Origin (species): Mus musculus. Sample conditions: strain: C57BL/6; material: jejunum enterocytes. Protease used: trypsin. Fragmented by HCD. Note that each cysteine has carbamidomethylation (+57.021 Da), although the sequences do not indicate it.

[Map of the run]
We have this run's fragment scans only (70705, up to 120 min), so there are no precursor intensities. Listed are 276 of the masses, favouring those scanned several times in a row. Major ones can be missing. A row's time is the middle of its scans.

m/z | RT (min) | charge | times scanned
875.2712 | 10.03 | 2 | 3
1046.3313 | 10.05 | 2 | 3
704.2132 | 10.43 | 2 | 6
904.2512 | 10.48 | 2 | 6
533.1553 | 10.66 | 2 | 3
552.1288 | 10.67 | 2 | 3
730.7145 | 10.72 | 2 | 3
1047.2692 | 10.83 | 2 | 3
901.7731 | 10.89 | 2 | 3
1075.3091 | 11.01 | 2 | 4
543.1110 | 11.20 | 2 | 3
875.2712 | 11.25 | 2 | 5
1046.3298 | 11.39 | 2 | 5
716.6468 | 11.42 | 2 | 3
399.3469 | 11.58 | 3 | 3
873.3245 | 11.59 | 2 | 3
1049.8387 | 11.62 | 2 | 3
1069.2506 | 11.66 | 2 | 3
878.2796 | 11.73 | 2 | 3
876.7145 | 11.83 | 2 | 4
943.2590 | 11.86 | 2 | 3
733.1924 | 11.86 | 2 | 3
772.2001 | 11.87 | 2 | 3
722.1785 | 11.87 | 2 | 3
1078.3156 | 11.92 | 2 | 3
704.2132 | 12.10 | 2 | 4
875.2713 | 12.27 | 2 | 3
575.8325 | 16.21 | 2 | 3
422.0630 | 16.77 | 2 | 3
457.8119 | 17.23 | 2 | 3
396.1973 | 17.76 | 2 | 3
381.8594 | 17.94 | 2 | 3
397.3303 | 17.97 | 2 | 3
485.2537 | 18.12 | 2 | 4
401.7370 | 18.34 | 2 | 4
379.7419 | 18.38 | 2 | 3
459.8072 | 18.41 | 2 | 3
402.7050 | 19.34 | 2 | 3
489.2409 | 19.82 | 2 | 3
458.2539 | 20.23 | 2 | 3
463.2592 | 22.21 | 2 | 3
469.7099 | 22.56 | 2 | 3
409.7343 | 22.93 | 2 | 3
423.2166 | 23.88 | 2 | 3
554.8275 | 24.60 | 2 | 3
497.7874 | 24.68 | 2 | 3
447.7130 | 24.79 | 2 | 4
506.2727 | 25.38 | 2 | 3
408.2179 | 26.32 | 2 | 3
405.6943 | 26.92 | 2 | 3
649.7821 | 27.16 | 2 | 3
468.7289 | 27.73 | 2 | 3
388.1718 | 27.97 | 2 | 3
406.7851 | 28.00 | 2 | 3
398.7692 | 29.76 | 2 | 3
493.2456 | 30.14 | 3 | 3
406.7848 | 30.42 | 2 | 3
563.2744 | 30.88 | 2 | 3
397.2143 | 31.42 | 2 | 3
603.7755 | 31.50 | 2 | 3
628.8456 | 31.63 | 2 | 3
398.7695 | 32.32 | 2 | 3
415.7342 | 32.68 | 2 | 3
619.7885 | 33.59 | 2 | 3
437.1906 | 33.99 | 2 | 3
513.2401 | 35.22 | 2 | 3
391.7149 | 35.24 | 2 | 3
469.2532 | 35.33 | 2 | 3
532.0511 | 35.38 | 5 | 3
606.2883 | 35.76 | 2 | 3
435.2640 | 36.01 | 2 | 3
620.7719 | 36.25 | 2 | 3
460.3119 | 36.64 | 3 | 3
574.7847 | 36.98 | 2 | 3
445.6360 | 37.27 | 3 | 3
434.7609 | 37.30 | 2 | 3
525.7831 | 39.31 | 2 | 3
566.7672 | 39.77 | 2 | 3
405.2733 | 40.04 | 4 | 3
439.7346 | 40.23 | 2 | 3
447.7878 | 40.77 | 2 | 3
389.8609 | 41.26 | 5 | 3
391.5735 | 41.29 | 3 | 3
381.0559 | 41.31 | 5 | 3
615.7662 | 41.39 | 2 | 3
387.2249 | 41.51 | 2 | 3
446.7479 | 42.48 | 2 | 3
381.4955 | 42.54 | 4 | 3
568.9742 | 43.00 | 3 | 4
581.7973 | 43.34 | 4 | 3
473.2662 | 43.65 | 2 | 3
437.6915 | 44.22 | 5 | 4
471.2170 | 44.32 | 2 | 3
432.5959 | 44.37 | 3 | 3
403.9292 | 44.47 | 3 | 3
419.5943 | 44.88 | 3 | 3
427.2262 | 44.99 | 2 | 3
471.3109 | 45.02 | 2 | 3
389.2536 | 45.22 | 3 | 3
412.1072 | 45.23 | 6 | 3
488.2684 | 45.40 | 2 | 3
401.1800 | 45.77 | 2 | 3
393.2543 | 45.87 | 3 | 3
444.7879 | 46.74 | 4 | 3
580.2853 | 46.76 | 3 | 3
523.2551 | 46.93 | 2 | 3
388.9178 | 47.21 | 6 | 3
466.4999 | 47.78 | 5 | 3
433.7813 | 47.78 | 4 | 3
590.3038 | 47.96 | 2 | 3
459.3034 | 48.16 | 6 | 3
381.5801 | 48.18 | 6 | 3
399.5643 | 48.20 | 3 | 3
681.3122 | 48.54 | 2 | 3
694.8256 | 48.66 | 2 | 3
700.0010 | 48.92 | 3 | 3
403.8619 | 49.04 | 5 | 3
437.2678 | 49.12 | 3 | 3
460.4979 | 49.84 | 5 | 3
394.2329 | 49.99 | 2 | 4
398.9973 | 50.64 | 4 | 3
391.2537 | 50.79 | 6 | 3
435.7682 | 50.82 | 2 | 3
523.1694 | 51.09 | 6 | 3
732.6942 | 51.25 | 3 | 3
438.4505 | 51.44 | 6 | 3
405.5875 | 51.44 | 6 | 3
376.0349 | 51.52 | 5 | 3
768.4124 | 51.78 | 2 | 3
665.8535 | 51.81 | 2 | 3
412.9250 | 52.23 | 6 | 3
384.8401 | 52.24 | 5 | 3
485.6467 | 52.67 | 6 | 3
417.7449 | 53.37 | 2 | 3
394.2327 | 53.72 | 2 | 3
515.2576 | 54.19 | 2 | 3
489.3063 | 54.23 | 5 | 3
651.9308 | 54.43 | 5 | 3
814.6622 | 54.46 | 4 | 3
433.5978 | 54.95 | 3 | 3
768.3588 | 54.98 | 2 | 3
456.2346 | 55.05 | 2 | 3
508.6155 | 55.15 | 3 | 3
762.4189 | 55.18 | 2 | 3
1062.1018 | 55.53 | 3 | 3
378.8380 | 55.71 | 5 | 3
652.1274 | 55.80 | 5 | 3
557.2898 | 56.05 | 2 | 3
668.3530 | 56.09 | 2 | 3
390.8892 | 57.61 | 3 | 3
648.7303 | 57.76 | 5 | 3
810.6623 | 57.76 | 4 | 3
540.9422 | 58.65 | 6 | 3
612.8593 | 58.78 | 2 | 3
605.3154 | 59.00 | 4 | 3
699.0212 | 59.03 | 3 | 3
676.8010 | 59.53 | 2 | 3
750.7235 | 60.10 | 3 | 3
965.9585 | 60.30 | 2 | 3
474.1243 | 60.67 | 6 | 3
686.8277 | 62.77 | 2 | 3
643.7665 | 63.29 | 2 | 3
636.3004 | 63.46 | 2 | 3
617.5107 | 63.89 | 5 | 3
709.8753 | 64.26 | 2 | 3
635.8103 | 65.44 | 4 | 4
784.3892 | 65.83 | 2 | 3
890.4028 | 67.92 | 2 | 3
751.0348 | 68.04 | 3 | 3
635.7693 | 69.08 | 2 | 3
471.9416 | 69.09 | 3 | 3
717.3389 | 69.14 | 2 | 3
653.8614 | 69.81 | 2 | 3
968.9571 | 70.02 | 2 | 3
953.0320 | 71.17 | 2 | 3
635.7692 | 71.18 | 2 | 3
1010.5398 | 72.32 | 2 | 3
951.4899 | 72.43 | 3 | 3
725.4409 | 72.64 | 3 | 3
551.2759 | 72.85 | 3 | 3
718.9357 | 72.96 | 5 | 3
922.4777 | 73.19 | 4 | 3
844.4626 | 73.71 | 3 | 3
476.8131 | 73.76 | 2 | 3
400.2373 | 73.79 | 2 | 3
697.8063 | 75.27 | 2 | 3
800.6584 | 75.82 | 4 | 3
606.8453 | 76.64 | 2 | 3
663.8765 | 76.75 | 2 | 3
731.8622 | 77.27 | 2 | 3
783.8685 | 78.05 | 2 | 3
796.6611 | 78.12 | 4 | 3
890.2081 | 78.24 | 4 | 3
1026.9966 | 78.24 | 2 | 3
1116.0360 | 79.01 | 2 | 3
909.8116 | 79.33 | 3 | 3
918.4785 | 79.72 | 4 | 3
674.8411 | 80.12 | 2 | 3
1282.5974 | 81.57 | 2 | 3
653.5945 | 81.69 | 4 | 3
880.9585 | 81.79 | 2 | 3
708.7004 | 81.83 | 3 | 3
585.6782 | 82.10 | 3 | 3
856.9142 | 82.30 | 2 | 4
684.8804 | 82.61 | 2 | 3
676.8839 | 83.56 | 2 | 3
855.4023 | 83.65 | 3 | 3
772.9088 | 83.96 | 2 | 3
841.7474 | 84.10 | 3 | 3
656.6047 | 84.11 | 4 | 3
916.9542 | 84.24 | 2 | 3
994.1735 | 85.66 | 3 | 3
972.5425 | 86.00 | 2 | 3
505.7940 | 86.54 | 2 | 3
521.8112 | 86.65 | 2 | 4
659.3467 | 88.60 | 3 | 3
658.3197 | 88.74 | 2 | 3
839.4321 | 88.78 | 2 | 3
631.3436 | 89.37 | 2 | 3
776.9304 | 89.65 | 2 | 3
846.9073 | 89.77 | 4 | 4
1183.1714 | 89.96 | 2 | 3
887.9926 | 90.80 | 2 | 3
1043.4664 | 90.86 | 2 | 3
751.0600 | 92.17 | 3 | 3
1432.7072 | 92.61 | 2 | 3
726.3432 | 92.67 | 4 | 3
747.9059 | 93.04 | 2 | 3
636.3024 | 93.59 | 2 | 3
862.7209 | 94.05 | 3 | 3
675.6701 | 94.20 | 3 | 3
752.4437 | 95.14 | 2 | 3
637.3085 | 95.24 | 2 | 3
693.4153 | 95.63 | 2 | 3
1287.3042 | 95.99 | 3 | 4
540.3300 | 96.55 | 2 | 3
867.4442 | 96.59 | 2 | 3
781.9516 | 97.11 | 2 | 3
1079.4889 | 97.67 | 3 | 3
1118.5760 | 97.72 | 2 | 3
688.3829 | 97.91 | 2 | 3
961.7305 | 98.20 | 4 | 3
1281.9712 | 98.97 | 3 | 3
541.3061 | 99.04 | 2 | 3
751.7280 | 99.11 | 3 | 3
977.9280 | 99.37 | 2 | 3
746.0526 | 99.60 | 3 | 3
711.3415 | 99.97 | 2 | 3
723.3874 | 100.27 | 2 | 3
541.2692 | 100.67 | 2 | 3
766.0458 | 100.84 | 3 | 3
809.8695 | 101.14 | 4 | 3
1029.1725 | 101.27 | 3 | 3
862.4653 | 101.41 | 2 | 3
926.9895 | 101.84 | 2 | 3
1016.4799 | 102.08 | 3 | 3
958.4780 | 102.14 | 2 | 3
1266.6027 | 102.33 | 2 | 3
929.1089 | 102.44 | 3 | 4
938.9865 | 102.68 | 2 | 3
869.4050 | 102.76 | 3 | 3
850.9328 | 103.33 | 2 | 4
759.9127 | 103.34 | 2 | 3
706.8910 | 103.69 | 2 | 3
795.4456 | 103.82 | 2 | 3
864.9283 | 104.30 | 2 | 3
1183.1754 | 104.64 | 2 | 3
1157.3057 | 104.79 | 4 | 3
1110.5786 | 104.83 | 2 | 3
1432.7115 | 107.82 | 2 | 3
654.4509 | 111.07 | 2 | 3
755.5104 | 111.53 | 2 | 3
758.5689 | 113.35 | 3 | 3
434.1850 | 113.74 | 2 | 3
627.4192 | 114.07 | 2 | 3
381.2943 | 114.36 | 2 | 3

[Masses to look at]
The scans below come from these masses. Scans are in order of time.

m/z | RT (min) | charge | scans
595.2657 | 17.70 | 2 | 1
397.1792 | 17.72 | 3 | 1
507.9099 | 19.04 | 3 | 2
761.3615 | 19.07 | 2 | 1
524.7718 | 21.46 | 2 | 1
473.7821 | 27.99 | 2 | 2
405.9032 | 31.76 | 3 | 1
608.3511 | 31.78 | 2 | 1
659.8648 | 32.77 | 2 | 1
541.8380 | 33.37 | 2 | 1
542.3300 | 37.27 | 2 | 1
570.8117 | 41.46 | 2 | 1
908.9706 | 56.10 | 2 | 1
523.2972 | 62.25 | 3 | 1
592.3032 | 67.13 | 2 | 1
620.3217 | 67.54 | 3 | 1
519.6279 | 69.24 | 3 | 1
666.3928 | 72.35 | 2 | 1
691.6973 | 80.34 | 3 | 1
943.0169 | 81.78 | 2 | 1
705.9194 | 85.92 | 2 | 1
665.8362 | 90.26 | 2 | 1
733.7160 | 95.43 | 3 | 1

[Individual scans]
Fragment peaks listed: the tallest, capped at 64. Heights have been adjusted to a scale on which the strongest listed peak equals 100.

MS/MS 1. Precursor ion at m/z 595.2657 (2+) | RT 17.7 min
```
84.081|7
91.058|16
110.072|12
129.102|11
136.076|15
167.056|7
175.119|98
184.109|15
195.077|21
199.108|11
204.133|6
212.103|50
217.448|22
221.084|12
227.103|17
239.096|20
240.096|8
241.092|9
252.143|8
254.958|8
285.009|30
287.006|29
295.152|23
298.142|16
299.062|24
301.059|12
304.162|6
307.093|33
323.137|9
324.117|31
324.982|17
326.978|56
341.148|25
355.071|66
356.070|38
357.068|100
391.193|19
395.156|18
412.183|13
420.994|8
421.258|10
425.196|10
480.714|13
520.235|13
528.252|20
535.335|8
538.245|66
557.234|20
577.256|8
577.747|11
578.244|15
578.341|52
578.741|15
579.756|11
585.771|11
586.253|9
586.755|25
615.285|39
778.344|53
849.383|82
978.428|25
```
Marked peaks: y1 at 175.119; y2 at 304.162; y3 at 391.193; y4 at 528.252; y5 at 615.285; y6 at 778.344; y7 at 849.383; y7++ at 425.196; y8 at 978.428; y9++ at 538.245; b2 at 212.103; b3 at 341.148; b4 at 412.183; y8-H2O++ at 480.714; b2-NH3 at 195.077; b3-H2O at 323.137; b3-NH3 at 324.117; b4-NH3 at 395.156; b5-H2O at 557.234; a2 at 184.109; p-NH3++ at 586.755; int(PE-CO) at 199.108; int(PE) at 227.103; int(PEA) at 298.142; immonium H at 110.072; immonium Y at 136.076
Proposed sequence: NPEAYSHSER, probability 99%

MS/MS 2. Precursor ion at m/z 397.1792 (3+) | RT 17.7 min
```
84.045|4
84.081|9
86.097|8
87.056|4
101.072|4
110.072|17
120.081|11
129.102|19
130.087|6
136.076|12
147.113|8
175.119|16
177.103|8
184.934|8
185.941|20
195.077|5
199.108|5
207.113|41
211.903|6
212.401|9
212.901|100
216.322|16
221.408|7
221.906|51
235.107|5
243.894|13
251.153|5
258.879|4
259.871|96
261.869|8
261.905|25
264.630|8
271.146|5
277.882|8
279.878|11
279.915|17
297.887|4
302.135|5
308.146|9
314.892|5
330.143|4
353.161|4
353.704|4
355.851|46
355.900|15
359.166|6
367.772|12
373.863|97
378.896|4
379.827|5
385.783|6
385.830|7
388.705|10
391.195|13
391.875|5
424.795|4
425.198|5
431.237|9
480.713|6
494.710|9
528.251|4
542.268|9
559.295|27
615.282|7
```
Same neutral mass as scan 1, at another charge and at about the same time. The peaks in common include that scan's y1, y3, y4, y5 and y7++.
Marked peaks: y1 at 175.119; y3 at 391.195; y4 at 528.251; y4++ at 264.630; y5 at 615.282; y5++ at 308.146; y7++ at 425.198; y9+++ at 359.166; y8-H2O++ at 480.713; b2-NH3 at 195.077; a1 at 87.056; immonium E-H2O at 84.045; immonium H at 110.072; immonium Y at 136.076
Proposed sequence: NPEAYSHSER, probability 90%

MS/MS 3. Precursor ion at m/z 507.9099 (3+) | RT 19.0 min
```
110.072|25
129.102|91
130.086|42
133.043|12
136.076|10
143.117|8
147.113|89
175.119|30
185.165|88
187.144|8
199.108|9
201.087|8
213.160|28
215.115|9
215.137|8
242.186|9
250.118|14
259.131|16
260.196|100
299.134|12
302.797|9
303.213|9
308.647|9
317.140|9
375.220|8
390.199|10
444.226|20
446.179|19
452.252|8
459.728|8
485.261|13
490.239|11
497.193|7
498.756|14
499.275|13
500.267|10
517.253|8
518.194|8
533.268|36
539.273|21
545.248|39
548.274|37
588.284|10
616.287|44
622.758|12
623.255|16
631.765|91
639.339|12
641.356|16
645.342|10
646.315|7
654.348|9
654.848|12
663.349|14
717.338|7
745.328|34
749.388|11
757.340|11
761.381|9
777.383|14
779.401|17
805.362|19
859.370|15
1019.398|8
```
Marked peaks: y1 at 147.113; y2 at 260.196; y3 at 375.220; y5 at 663.349; y6 at 777.383; b2 at 317.140; b3 at 446.179; b4 at 545.248; b5 at 616.287; b5++ at 308.647; b6 at 745.328; b7 at 859.370; b8 at 1019.398; b10++ at 631.765; y1-H2O at 129.102; y1-NH3 at 130.086; y2-H2O at 242.186; y5-H2O at 645.342; y5-NH3 at 646.315; b10-H2O++ at 622.758; b10-NH3++ at 623.255; a1 at 133.043; a4 at 517.253; a6 at 717.338; int(AE) at 201.087
Proposed sequence: CREVAENCKDIK, probability 99%

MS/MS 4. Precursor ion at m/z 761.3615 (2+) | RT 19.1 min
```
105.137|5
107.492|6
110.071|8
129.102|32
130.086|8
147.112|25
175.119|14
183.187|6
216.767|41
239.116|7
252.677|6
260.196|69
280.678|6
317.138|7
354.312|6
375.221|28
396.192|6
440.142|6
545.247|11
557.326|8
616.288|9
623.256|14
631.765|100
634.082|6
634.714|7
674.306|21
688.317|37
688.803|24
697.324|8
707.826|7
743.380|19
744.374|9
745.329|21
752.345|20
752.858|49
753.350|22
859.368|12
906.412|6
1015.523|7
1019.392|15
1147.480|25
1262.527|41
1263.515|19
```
Same neutral mass as scan 3, in a different charge state and at about the same time. The peaks in common include scan 3's b5, b6, b7, b8, b10++, y1, y2 and y3.
Marked peaks: y1 at 147.112; y2 at 260.196; y3 at 375.221; b2 at 317.138; b4 at 545.247; b5 at 616.288; b6 at 745.329; b7 at 859.368; b8 at 1019.392; b9 at 1147.480; b10 at 1262.527; b10++ at 631.765; b11++ at 688.317; y1-H2O at 129.102; y1-NH3 at 130.086; b10-NH3++ at 623.256; p-H2O++ at 752.345; p-NH3++ at 752.858
Proposed sequence: CREVAENCKDIK, probability 99%

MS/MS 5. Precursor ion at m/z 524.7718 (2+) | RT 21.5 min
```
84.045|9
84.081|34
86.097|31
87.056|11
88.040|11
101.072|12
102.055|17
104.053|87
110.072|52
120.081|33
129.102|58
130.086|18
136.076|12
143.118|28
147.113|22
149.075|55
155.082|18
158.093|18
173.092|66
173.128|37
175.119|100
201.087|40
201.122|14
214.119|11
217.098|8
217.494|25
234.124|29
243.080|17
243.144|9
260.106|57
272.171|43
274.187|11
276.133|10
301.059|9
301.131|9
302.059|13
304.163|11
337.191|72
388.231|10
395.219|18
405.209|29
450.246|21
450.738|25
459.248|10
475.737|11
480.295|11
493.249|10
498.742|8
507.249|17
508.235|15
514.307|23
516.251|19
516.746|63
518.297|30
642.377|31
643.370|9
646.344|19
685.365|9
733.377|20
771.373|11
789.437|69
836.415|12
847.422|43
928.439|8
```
Marked peaks: y1 at 175.119; y2 at 272.171; y4 at 514.307; y5 at 642.377; y6 at 789.437; y6++ at 395.219; y7++ at 459.248; b2 at 260.106; y1-NH3 at 158.093; y7-NH3++ at 450.738; b2-NH3 at 243.080; p-NH3++ at 516.251; immonium Q-NH3 at 84.045; immonium K-NH3 at 84.081; immonium N at 87.056; immonium Q at 101.072; immonium M at 104.053; immonium F at 120.081
Proposed sequence: MQFQNKPR, probability 99%

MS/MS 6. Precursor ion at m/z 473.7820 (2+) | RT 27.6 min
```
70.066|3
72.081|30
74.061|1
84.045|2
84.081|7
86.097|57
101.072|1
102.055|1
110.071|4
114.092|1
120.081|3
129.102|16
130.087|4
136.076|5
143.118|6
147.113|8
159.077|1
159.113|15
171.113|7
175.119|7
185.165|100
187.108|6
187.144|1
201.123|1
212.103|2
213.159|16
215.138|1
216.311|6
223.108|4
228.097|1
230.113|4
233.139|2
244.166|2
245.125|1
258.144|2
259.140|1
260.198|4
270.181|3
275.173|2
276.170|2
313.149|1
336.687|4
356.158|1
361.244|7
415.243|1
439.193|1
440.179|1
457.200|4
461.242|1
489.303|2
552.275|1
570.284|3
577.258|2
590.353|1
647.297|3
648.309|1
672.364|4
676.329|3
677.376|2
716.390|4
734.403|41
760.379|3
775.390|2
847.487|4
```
Marked peaks: y1 at 147.113; y2 at 260.198; y3 at 361.244; y4 at 489.303; y5 at 590.353; y6 at 677.376; y7 at 734.403; y8 at 847.487; b2 at 213.159; b3 at 270.181; y1-H2O at 129.102; y1-NH3 at 130.087; y7-H2O at 716.390; y8-H2O++ at 415.243; a2 at 185.165; int(IG-CO) at 143.118; int(IG) at 171.113; int(TI-CO) at 187.144; int(TQ-H2O) at 212.103; int(TI) at 215.138; int(TQ) at 230.113; int(IGS) at 258.144; immonium V at 72.081; immonium T at 74.061; immonium Q-NH3 at 84.045; immonium K-NH3 at 84.081; immonium L/I at 86.097; immonium Q at 101.072
Proposed sequence: VIGSTQTIK, probability 99%

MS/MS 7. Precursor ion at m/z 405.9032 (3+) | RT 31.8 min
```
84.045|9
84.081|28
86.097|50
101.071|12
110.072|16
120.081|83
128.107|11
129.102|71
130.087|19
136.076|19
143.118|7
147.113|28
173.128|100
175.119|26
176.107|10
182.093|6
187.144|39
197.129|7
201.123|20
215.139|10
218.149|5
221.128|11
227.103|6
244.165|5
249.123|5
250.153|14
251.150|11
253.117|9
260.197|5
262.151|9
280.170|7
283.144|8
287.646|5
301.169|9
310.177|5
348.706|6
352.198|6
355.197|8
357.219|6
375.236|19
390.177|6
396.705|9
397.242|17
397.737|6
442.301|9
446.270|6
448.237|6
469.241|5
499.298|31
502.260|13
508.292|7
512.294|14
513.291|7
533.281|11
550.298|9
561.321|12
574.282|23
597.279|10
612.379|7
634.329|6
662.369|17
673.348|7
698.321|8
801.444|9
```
Marked peaks: y5 at 574.282; y5++ at 287.646; y6 at 673.348; y7 at 801.444; y9++ at 508.292; b2 at 201.123; b4-H2O at 397.242; a2 at 173.128; int(PEK) at 355.197; int(VTIK) at 442.301; int(PEKN) at 469.241; immonium E-H2O at 84.045; immonium K-NH3 at 84.081; immonium L/I at 86.097
Proposed sequence: TVTIKVPEKNS, probability 90%

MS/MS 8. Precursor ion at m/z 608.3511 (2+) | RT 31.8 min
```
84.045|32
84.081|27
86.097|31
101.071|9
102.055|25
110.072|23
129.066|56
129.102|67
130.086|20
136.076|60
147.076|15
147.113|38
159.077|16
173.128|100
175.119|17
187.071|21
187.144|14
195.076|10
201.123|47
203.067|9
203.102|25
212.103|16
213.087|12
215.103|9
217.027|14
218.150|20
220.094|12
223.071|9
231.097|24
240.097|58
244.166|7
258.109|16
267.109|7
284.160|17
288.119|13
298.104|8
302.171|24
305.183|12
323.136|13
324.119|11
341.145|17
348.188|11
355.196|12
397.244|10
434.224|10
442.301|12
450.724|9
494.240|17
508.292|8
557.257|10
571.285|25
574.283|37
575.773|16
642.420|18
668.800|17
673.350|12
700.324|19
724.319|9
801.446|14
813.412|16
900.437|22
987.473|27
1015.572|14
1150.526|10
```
The same neutral mass as scan 7, in a different charge state and at about the same time. The peaks in common include scan 7's b2, y5, y6, y7 and y9++.
Marked peaks: y2 at 220.094; y3 at 348.188; y5 at 574.283; y6 at 673.350; y7 at 801.446; y9 at 1015.572; y9++ at 508.292; b2 at 201.123; b3 at 302.171; b6 at 642.420; y2-NH3 at 203.067; y5-NH3 at 557.257; b3-H2O at 284.160; b4-H2O at 397.244; a2 at 173.128; int(PEK) at 355.196; int(VTIK) at 442.301; immonium E-H2O at 84.045; immonium K-NH3 at 84.081; immonium L/I at 86.097; immonium E at 102.055
Proposed sequence: TVTIKVPEKNS, probability 99%

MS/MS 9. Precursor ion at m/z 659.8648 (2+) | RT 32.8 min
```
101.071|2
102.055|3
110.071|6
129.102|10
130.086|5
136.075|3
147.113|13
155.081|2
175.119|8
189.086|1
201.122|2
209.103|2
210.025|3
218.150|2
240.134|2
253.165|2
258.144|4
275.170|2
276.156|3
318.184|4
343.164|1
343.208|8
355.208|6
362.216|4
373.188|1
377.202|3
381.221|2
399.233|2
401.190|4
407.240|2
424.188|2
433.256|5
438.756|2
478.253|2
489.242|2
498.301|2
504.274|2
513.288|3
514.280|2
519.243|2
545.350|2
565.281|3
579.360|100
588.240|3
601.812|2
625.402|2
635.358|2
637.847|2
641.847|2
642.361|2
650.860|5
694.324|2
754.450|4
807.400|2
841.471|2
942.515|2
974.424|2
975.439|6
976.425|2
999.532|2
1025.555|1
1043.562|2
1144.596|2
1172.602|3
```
Marked peaks: y1 at 147.113; y2 at 276.156; y3 at 377.202; y4 at 478.253; y5 at 565.281; y6 at 694.324; y7 at 807.400; b3 at 399.233; b5 at 625.402; b6 at 754.450; b7 at 841.471; b8 at 942.515; b9 at 1043.562; b10 at 1172.602; y1-H2O at 129.102; y1-NH3 at 130.086; y2-H2O at 258.144; b2-NH3 at 253.165; b3-H2O at 381.221; b9-H2O at 1025.555; b9-H2O++ at 513.288; p-H2O++ at 650.860; immonium E at 102.055
Proposed sequence: IRELIESTTEK, probability 99%

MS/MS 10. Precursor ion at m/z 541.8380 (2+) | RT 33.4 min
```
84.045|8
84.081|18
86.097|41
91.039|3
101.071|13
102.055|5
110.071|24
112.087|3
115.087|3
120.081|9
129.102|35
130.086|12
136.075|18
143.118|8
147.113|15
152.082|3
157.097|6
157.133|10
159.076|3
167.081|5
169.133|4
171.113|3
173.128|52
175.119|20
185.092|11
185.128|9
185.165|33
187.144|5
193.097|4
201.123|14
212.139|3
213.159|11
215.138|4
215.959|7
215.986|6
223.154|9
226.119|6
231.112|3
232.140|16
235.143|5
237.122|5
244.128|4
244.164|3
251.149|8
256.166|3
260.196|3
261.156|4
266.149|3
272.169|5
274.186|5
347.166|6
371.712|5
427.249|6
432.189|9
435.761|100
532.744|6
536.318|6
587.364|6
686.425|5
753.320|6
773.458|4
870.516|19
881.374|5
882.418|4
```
Marked peaks: y1 at 147.113; y5 at 587.364; y6 at 686.425; y7 at 773.458; y8 at 870.516; y8++ at 435.761; b2 at 213.159; y1-H2O at 129.102; y1-NH3 at 130.086; y8-NH3++ at 427.249; a2 at 185.165; immonium K-NH3 at 84.081; immonium L/I at 86.097; immonium R-NH3 at 112.087
Proposed sequence: LVPSVNGIRK, probability 98%

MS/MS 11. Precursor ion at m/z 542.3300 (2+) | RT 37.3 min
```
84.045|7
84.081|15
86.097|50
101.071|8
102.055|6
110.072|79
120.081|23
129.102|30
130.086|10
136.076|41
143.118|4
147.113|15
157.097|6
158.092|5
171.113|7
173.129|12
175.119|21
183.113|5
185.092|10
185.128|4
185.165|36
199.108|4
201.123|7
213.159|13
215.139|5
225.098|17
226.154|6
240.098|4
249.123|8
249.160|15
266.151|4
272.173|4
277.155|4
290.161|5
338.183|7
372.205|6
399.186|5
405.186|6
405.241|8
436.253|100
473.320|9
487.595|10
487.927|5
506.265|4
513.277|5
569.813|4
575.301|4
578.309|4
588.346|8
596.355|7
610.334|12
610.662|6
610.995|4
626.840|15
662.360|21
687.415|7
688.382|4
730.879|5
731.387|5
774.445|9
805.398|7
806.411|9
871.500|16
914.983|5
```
Compared with scan 10, the neutral mass is about 0.98 Da heavier. Shared peaks include scan 10's b2 and y1. Shifted by that mass, divided by the ion's charge: scan 10's y5 to 588.346, y6 to 687.415, y7 to 774.445, y8 to 871.500, y8++ to 436.253.
Marked peaks: y1 at 147.113; y4 at 473.320; y5 at 588.346; y6 at 687.415; y7 at 774.445; y8 at 871.500; y8++ at 436.253; b2 at 213.159; y1-H2O at 129.102; y1-NH3 at 130.086; a2 at 185.165; int(PSVN(deam)) at 399.186; immonium K-NH3 at 84.081; immonium L/I at 86.097
Proposed sequence: LVPSVN(deam)GIRK, probability 99%

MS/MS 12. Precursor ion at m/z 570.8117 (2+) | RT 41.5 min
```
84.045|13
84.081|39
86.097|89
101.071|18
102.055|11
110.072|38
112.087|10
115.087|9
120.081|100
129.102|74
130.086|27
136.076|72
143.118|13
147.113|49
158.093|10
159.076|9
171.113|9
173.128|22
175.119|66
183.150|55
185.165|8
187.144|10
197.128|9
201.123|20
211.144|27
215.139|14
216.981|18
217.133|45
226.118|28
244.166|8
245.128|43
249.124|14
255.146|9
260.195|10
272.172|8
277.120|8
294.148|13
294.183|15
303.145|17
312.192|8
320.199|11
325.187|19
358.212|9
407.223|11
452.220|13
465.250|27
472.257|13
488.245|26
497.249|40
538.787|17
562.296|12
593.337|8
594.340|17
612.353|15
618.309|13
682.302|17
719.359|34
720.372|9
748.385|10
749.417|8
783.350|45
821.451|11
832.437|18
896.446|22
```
Marked peaks: y1 at 175.119; y5 at 593.337; y7 at 821.451; b6 at 748.385; y1-NH3 at 158.093; b2-NH3 at 303.145; p-NH3++ at 562.296; immonium E-H2O at 84.045; immonium E at 102.055; immonium R-NH3 at 112.087; immonium F at 120.081; immonium Y at 136.076
Proposed sequence: YRVETVFAR, probability 95%

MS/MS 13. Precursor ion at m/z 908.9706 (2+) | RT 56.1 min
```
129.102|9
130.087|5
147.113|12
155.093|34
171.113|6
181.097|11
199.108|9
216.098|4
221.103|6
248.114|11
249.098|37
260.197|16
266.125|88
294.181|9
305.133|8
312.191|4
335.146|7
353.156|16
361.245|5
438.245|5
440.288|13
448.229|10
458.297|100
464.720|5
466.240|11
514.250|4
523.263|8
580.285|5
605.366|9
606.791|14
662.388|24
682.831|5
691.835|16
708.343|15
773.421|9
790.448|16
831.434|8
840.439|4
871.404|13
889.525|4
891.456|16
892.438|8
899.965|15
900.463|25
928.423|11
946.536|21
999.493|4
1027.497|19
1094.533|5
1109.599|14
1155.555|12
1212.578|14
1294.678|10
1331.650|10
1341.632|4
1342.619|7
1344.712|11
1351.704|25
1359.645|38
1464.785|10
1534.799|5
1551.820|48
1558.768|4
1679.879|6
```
Marked peaks: y1 at 147.113; y2 at 260.197; y3 at 361.245; y4 at 458.297; y5 at 605.366; y6 at 662.388; y7 at 790.448; y9 at 946.536; y10 at 1109.599; y12 at 1294.678; y13 at 1351.704; y14 at 1464.785; y15 at 1551.820; y16 at 1679.879; y16++ at 840.439; b2 at 266.125; b3 at 353.156; b4 at 466.240; b5 at 523.263; b6 at 580.285; b7 at 708.343; b8 at 871.404; b9 at 928.423; b9++ at 464.720; b10 at 1027.497; b10++ at 514.250; b11 at 1155.555; b12 at 1212.578; b12++ at 606.791; b13 at 1359.645; y1-H2O at 129.102; y1-NH3 at 130.087; y4-H2O at 440.288; y7-NH3 at 773.421; y15-NH3 at 1534.799; y16-H2O++ at 831.434; b2-H2O at 248.114; b2-NH3 at 249.098; b3-H2O at 335.146; b4-H2O at 448.229; b13-H2O at 1341.632; b13-NH3 at 1342.619; a4 at 438.245; a13 at 1331.650; p-H2O++ at 899.965; p-NH3++ at 900.463; int(LG) at 171.113; int(PT-H2O) at 181.097; int(PT) at 199.108; int(QS) at 216.098; int(PTI-H2O) at 294.181; int(PTI) at 312.191
Proposed sequence: HQSLGGQYGVQGFPTIK, probability 99%

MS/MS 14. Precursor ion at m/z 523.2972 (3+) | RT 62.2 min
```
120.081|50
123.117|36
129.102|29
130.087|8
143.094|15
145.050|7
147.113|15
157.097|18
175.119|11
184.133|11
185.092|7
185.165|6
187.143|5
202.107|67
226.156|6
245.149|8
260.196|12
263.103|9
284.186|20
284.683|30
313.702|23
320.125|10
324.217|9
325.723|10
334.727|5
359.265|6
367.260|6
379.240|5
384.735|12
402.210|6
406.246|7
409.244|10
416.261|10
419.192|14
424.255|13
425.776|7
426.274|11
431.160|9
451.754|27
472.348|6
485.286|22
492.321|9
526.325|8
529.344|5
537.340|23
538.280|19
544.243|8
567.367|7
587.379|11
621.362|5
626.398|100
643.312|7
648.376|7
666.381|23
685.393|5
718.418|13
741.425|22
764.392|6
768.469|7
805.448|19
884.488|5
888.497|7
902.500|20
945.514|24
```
Marked peaks: y1 at 147.113; y2 at 260.196; y3 at 359.265; y4 at 472.348; y5 at 587.379; y6 at 718.418; y7 at 805.448; y8 at 902.500; y8++ at 451.754; b2 at 226.156; b4 at 424.255; b5 at 537.340; b6 at 666.381; y1-H2O at 129.102; y1-NH3 at 130.087; y8-H2O at 884.488; b4-H2O at 406.246; b6-H2O at 648.376; int(PPTL) at 409.244; int(PSMD) at 431.160; int(PSMDI) at 544.243; int(PSMDIV) at 643.312
Proposed sequence: KPPTLEPSMDIVLK, probability 99%

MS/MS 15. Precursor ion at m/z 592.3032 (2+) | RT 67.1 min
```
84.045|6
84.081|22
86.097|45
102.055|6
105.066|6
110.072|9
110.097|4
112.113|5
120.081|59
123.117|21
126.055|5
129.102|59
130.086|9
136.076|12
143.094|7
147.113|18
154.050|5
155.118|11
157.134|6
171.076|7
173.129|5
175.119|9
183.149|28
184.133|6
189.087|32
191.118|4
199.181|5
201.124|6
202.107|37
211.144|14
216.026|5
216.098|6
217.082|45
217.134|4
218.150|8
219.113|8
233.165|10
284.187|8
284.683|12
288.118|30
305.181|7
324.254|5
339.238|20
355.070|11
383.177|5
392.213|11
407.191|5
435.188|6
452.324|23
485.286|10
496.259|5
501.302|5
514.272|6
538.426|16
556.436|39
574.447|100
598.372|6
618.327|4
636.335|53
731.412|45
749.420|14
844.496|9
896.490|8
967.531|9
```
Marked peaks: y1 at 147.113; y3 at 305.181; y4 at 392.213; y6 at 636.335; y7 at 749.420; y8 at 896.490; y9 at 967.531; b2 at 217.082; b3 at 288.118; b4 at 435.188; y1-H2O at 129.102; y1-NH3 at 130.086; y6-H2O at 618.327; y7-H2O at 731.412; a2 at 189.087; a4 at 407.191; immonium E-H2O at 84.045; immonium K-NH3 at 84.081; immonium L/I at 86.097; immonium E at 102.055; immonium F at 120.081
Proposed sequence: SEAFLPFSTGK, probability 99%

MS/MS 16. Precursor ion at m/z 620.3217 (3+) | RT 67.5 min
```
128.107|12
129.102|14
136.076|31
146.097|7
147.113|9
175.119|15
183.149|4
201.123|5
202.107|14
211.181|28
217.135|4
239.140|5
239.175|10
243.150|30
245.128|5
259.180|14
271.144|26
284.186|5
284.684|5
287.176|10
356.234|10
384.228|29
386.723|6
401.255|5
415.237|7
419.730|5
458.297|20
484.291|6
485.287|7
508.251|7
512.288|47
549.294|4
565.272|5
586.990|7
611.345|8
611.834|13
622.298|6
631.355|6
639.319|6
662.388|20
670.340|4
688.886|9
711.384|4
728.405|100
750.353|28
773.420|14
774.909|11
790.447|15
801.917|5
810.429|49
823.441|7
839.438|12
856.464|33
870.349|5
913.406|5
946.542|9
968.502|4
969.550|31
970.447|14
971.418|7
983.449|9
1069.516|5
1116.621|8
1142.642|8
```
Against scan 13, this peptide measures about 42.02 Da heavier. Recurring here: scan 13's y1, y4, y6, y7 and y9. Shifted by that mass: that scan's b4 to 508.251, b5 to 565.272, b6 to 622.298, b7 to 750.353, b8 to 913.406.
Marked peaks: y1 at 147.113; y4 at 458.297; y6 at 662.388; y7 at 790.447; y9 at 946.542; b4 at 508.251; b5 at 565.272; b6 at 622.298; b7 at 750.353; b8 at 913.406; b9 at 970.447; b10 at 1069.516; y1-H2O at 129.102; y7-NH3 at 773.420; y7-H2O++ at 386.723; immonium Y at 136.076
Proposed sequence: (ac)-HQSLGGQYGVQGFPTIK, probability 75% / something else, probability 25%

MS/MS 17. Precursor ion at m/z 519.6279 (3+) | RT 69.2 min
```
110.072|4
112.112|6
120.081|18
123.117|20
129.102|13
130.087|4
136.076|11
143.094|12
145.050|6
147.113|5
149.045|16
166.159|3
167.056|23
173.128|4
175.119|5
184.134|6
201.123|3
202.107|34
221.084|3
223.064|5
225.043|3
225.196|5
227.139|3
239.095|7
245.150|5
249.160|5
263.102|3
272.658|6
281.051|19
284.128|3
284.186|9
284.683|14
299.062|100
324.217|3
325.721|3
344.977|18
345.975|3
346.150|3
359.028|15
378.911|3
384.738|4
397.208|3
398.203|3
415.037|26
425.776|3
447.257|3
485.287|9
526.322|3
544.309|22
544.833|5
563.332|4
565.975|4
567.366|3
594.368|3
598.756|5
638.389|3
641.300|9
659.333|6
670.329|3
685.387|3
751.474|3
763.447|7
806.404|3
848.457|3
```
Marked peaks: y1 at 147.113; y4 at 447.257; y5 at 544.309; y5++ at 272.658; y6 at 659.333; y7 at 806.404; b6 at 638.389; b7 at 751.474; y1-H2O at 129.102; y1-NH3 at 130.087; immonium F at 120.081
Proposed sequence: LKIPEGLFDPSNVK, probability 90%

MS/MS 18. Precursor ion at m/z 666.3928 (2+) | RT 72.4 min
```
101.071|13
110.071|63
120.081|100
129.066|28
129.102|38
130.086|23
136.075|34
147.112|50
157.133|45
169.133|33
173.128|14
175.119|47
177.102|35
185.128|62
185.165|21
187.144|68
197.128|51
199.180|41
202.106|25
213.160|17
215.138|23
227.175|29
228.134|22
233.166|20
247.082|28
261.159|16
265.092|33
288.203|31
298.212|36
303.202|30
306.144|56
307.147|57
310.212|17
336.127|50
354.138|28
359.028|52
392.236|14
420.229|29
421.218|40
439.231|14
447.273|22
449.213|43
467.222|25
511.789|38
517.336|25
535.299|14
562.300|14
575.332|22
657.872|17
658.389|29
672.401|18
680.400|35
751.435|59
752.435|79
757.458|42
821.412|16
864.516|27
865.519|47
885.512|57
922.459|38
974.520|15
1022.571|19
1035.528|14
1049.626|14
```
Marked peaks: y1 at 175.119; y2 at 288.203; y5 at 658.389; y6 at 757.458; y7 at 885.512; y8 at 1022.571; y8++ at 511.789; b2 at 197.128; b3 at 310.212; b4 at 447.273; b5 at 575.332; a2 at 169.133; p-NH3++ at 657.872; immonium Q at 101.071; immonium H at 110.071
Proposed sequence: (+26)-LGLHQVLQELR, probability 85% / something else, probability 15%

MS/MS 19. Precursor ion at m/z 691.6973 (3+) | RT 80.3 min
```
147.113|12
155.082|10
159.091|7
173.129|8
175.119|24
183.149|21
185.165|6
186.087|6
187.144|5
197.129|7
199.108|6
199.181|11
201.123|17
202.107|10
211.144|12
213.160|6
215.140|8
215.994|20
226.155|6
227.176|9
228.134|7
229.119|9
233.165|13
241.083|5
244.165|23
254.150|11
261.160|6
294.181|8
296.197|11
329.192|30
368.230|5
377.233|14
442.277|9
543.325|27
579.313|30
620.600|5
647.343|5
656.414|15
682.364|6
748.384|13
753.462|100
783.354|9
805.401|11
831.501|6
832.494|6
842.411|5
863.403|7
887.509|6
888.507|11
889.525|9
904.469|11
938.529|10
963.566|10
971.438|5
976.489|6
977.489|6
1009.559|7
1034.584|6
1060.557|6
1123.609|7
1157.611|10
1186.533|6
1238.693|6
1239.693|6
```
Marked peaks: y1 at 175.119; y3 at 329.192; y4 at 442.277; y5 at 543.325; y6 at 656.414; y7 at 753.462; y7++ at 377.233; y9 at 938.529; b2 at 201.123; y7-H2O++ at 368.230; b3-H2O at 296.197; a2 at 173.129
Proposed sequence: ISIVESCFGAAGQPLTIPGR, probability 90%

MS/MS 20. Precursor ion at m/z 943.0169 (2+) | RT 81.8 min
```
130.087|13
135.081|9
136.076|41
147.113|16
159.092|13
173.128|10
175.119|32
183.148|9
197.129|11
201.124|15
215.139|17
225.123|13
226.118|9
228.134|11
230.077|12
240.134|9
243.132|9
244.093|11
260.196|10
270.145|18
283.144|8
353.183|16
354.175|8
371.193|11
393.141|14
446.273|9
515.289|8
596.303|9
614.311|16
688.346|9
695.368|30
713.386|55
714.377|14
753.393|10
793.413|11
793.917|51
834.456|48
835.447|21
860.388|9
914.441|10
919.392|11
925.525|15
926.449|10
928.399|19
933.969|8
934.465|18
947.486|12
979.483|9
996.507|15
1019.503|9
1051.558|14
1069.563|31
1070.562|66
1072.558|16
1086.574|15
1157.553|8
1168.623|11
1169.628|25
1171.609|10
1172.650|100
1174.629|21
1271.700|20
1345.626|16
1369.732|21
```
Marked peaks: y1 at 147.113; y2 at 260.196; y3 at 446.273; y7 at 834.456; y10 at 1172.650; y11 at 1271.700; b2 at 243.132; b3 at 371.193; b5 at 614.311; b6 at 713.386; b9 at 1051.558; y1-NH3 at 130.087; y4-H2O at 515.289; b2-H2O at 225.123; b3-H2O at 353.183; b5-H2O at 596.303; b6-H2O at 695.368; b7-NH3 at 793.413; a2 at 215.139; int(PGFSWI) at 688.346; immonium W at 159.092
Proposed sequence: ELQDKVPQLPGFSWIK, probability 99%

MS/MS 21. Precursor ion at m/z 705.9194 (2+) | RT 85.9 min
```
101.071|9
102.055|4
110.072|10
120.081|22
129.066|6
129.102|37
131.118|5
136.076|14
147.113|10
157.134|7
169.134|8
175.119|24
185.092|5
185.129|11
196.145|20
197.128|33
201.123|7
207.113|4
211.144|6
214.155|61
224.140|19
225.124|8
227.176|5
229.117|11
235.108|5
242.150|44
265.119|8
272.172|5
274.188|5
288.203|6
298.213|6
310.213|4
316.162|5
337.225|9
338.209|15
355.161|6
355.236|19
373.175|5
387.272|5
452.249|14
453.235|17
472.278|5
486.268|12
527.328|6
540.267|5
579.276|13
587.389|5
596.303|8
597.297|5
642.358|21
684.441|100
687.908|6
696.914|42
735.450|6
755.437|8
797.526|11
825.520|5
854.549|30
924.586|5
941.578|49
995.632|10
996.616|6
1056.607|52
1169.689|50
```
Marked peaks: y1 at 175.119; y2 at 274.188; y3 at 387.272; y5 at 587.389; y6 at 684.441; y7 at 797.526; y8 at 854.549; y9 at 941.578; y10 at 1056.607; y11 at 1169.689; b2 at 242.150; b3 at 355.236; b2-H2O at 224.140; b2-NH3 at 225.124; b3-H2O at 337.225; b3-NH3 at 338.209; b4-H2O at 452.249; b4-NH3 at 453.235; b5-NH3 at 540.267; b6-H2O at 596.303; a1 at 101.071; a2 at 214.155; p-H2O++ at 696.914; int(PS) at 185.092; int(SL) at 201.123; int(LP) at 211.144; int(LL) at 227.176; int(LD) at 229.117; int(LDSG) at 373.175
Proposed sequence: QLLDSGLPSLLVR, probability 99%

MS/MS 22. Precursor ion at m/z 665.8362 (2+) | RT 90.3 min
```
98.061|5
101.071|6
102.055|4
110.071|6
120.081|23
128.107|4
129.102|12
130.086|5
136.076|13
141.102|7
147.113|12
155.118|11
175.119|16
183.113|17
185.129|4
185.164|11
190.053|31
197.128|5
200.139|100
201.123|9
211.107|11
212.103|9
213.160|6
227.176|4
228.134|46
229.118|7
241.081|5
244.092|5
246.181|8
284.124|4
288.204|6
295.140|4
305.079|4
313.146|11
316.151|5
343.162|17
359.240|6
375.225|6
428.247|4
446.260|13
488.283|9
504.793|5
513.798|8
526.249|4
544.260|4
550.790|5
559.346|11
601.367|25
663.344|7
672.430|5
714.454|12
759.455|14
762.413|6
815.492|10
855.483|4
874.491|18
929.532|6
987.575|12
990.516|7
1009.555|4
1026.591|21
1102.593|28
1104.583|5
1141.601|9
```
Marked peaks: y1 at 175.119; y2 at 288.204; y3 at 359.240; y4 at 488.283; y5 at 601.367; y6 at 714.454; y7 at 815.492; y8 at 929.532; y9 at 1026.591; y9++ at 513.798; y10 at 1141.601; b1 at 190.053; b2 at 305.079; y9-NH3 at 1009.555; y9-H2O++ at 504.793; b2-CH4SO at 241.081; immonium E at 102.055
Proposed sequence: (ac)-M(ox)DPNTIIEALR, probability 99%
Probable co-eluting peptide: NLDLDSIIAEVK/2 at m/z 665.37, with y1 at 147.113; b2 at 228.134; y2 at 246.181; b3 at 343.162; y3 at 375.225; y4 at 446.260; y5 at 559.346; y6 at 672.430; y8 at 874.491; y9 at 987.575; y10 at 1102.593

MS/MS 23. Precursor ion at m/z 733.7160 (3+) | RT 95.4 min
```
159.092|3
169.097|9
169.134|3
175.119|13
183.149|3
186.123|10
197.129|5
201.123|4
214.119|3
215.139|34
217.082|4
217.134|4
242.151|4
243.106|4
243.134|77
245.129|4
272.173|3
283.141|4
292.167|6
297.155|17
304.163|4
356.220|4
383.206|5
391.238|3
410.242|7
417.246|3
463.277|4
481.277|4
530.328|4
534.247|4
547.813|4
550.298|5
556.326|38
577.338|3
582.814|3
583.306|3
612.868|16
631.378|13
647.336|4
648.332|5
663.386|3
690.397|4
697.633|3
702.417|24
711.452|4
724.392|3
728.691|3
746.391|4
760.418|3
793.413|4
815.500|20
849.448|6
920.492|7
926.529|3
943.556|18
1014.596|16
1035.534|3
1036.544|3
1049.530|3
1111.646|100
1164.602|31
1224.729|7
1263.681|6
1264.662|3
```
Marked peaks: y1 at 175.119; y4 at 550.298; y5 at 663.386; y7 at 849.448; y8 at 920.492; y10 at 1164.602; y10++ at 582.814; y11 at 1263.681; b2 at 243.134; b9 at 1035.534; y9-H2O at 1049.530; a2 at 215.139; b9 13C at 1036.544
Proposed sequence: LESESVYKVPFADALDLFR, probability 90%
Probable co-eluting peptide: LEIPAQLATLLER/2 at m/z 733.93, with y2 at 304.163; b3 at 356.220; y3 at 417.246; y4 at 530.328; y5 at 631.378; y6 at 702.417; y7 at 815.500; y8 at 943.556; y9 at 1014.596; y10 at 1111.646; y11 at 1224.729

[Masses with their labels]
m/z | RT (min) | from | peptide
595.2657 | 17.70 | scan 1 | NPEAYSHSER
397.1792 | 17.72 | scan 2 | NPEAYSHSER
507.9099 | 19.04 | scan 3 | CREVAENCKDIK
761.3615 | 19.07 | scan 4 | CREVAENCKDIK
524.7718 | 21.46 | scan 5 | MQFQNKPR
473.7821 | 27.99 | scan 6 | VIGSTQTIK
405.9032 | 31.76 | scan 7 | TVTIKVPEKNS
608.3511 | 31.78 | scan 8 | TVTIKVPEKNS
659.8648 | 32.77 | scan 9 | IRELIESTTEK
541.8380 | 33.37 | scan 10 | LVPSVNGIRK
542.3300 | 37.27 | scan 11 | LVPSVN(deam)GIRK
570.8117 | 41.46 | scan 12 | YRVETVFAR
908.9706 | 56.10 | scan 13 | HQSLGGQYGVQGFPTIK
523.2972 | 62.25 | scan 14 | KPPTLEPSMDIVLK
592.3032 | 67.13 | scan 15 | SEAFLPFSTGK
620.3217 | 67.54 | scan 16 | (ac)-HQSLGGQYGVQGFPTIK (uncertain)
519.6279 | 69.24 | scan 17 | LKIPEGLFDPSNVK
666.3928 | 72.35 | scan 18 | (+26)-LGLHQVLQELR
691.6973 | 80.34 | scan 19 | ISIVESCFGAAGQPLTIPGR
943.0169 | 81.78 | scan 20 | ELQDKVPQLPGFSWIK
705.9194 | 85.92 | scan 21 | QLLDSGLPSLLVR
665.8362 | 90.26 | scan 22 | (ac)-M(ox)DPNTIIEALR
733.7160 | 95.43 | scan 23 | LESESVYKVPFADALDLFR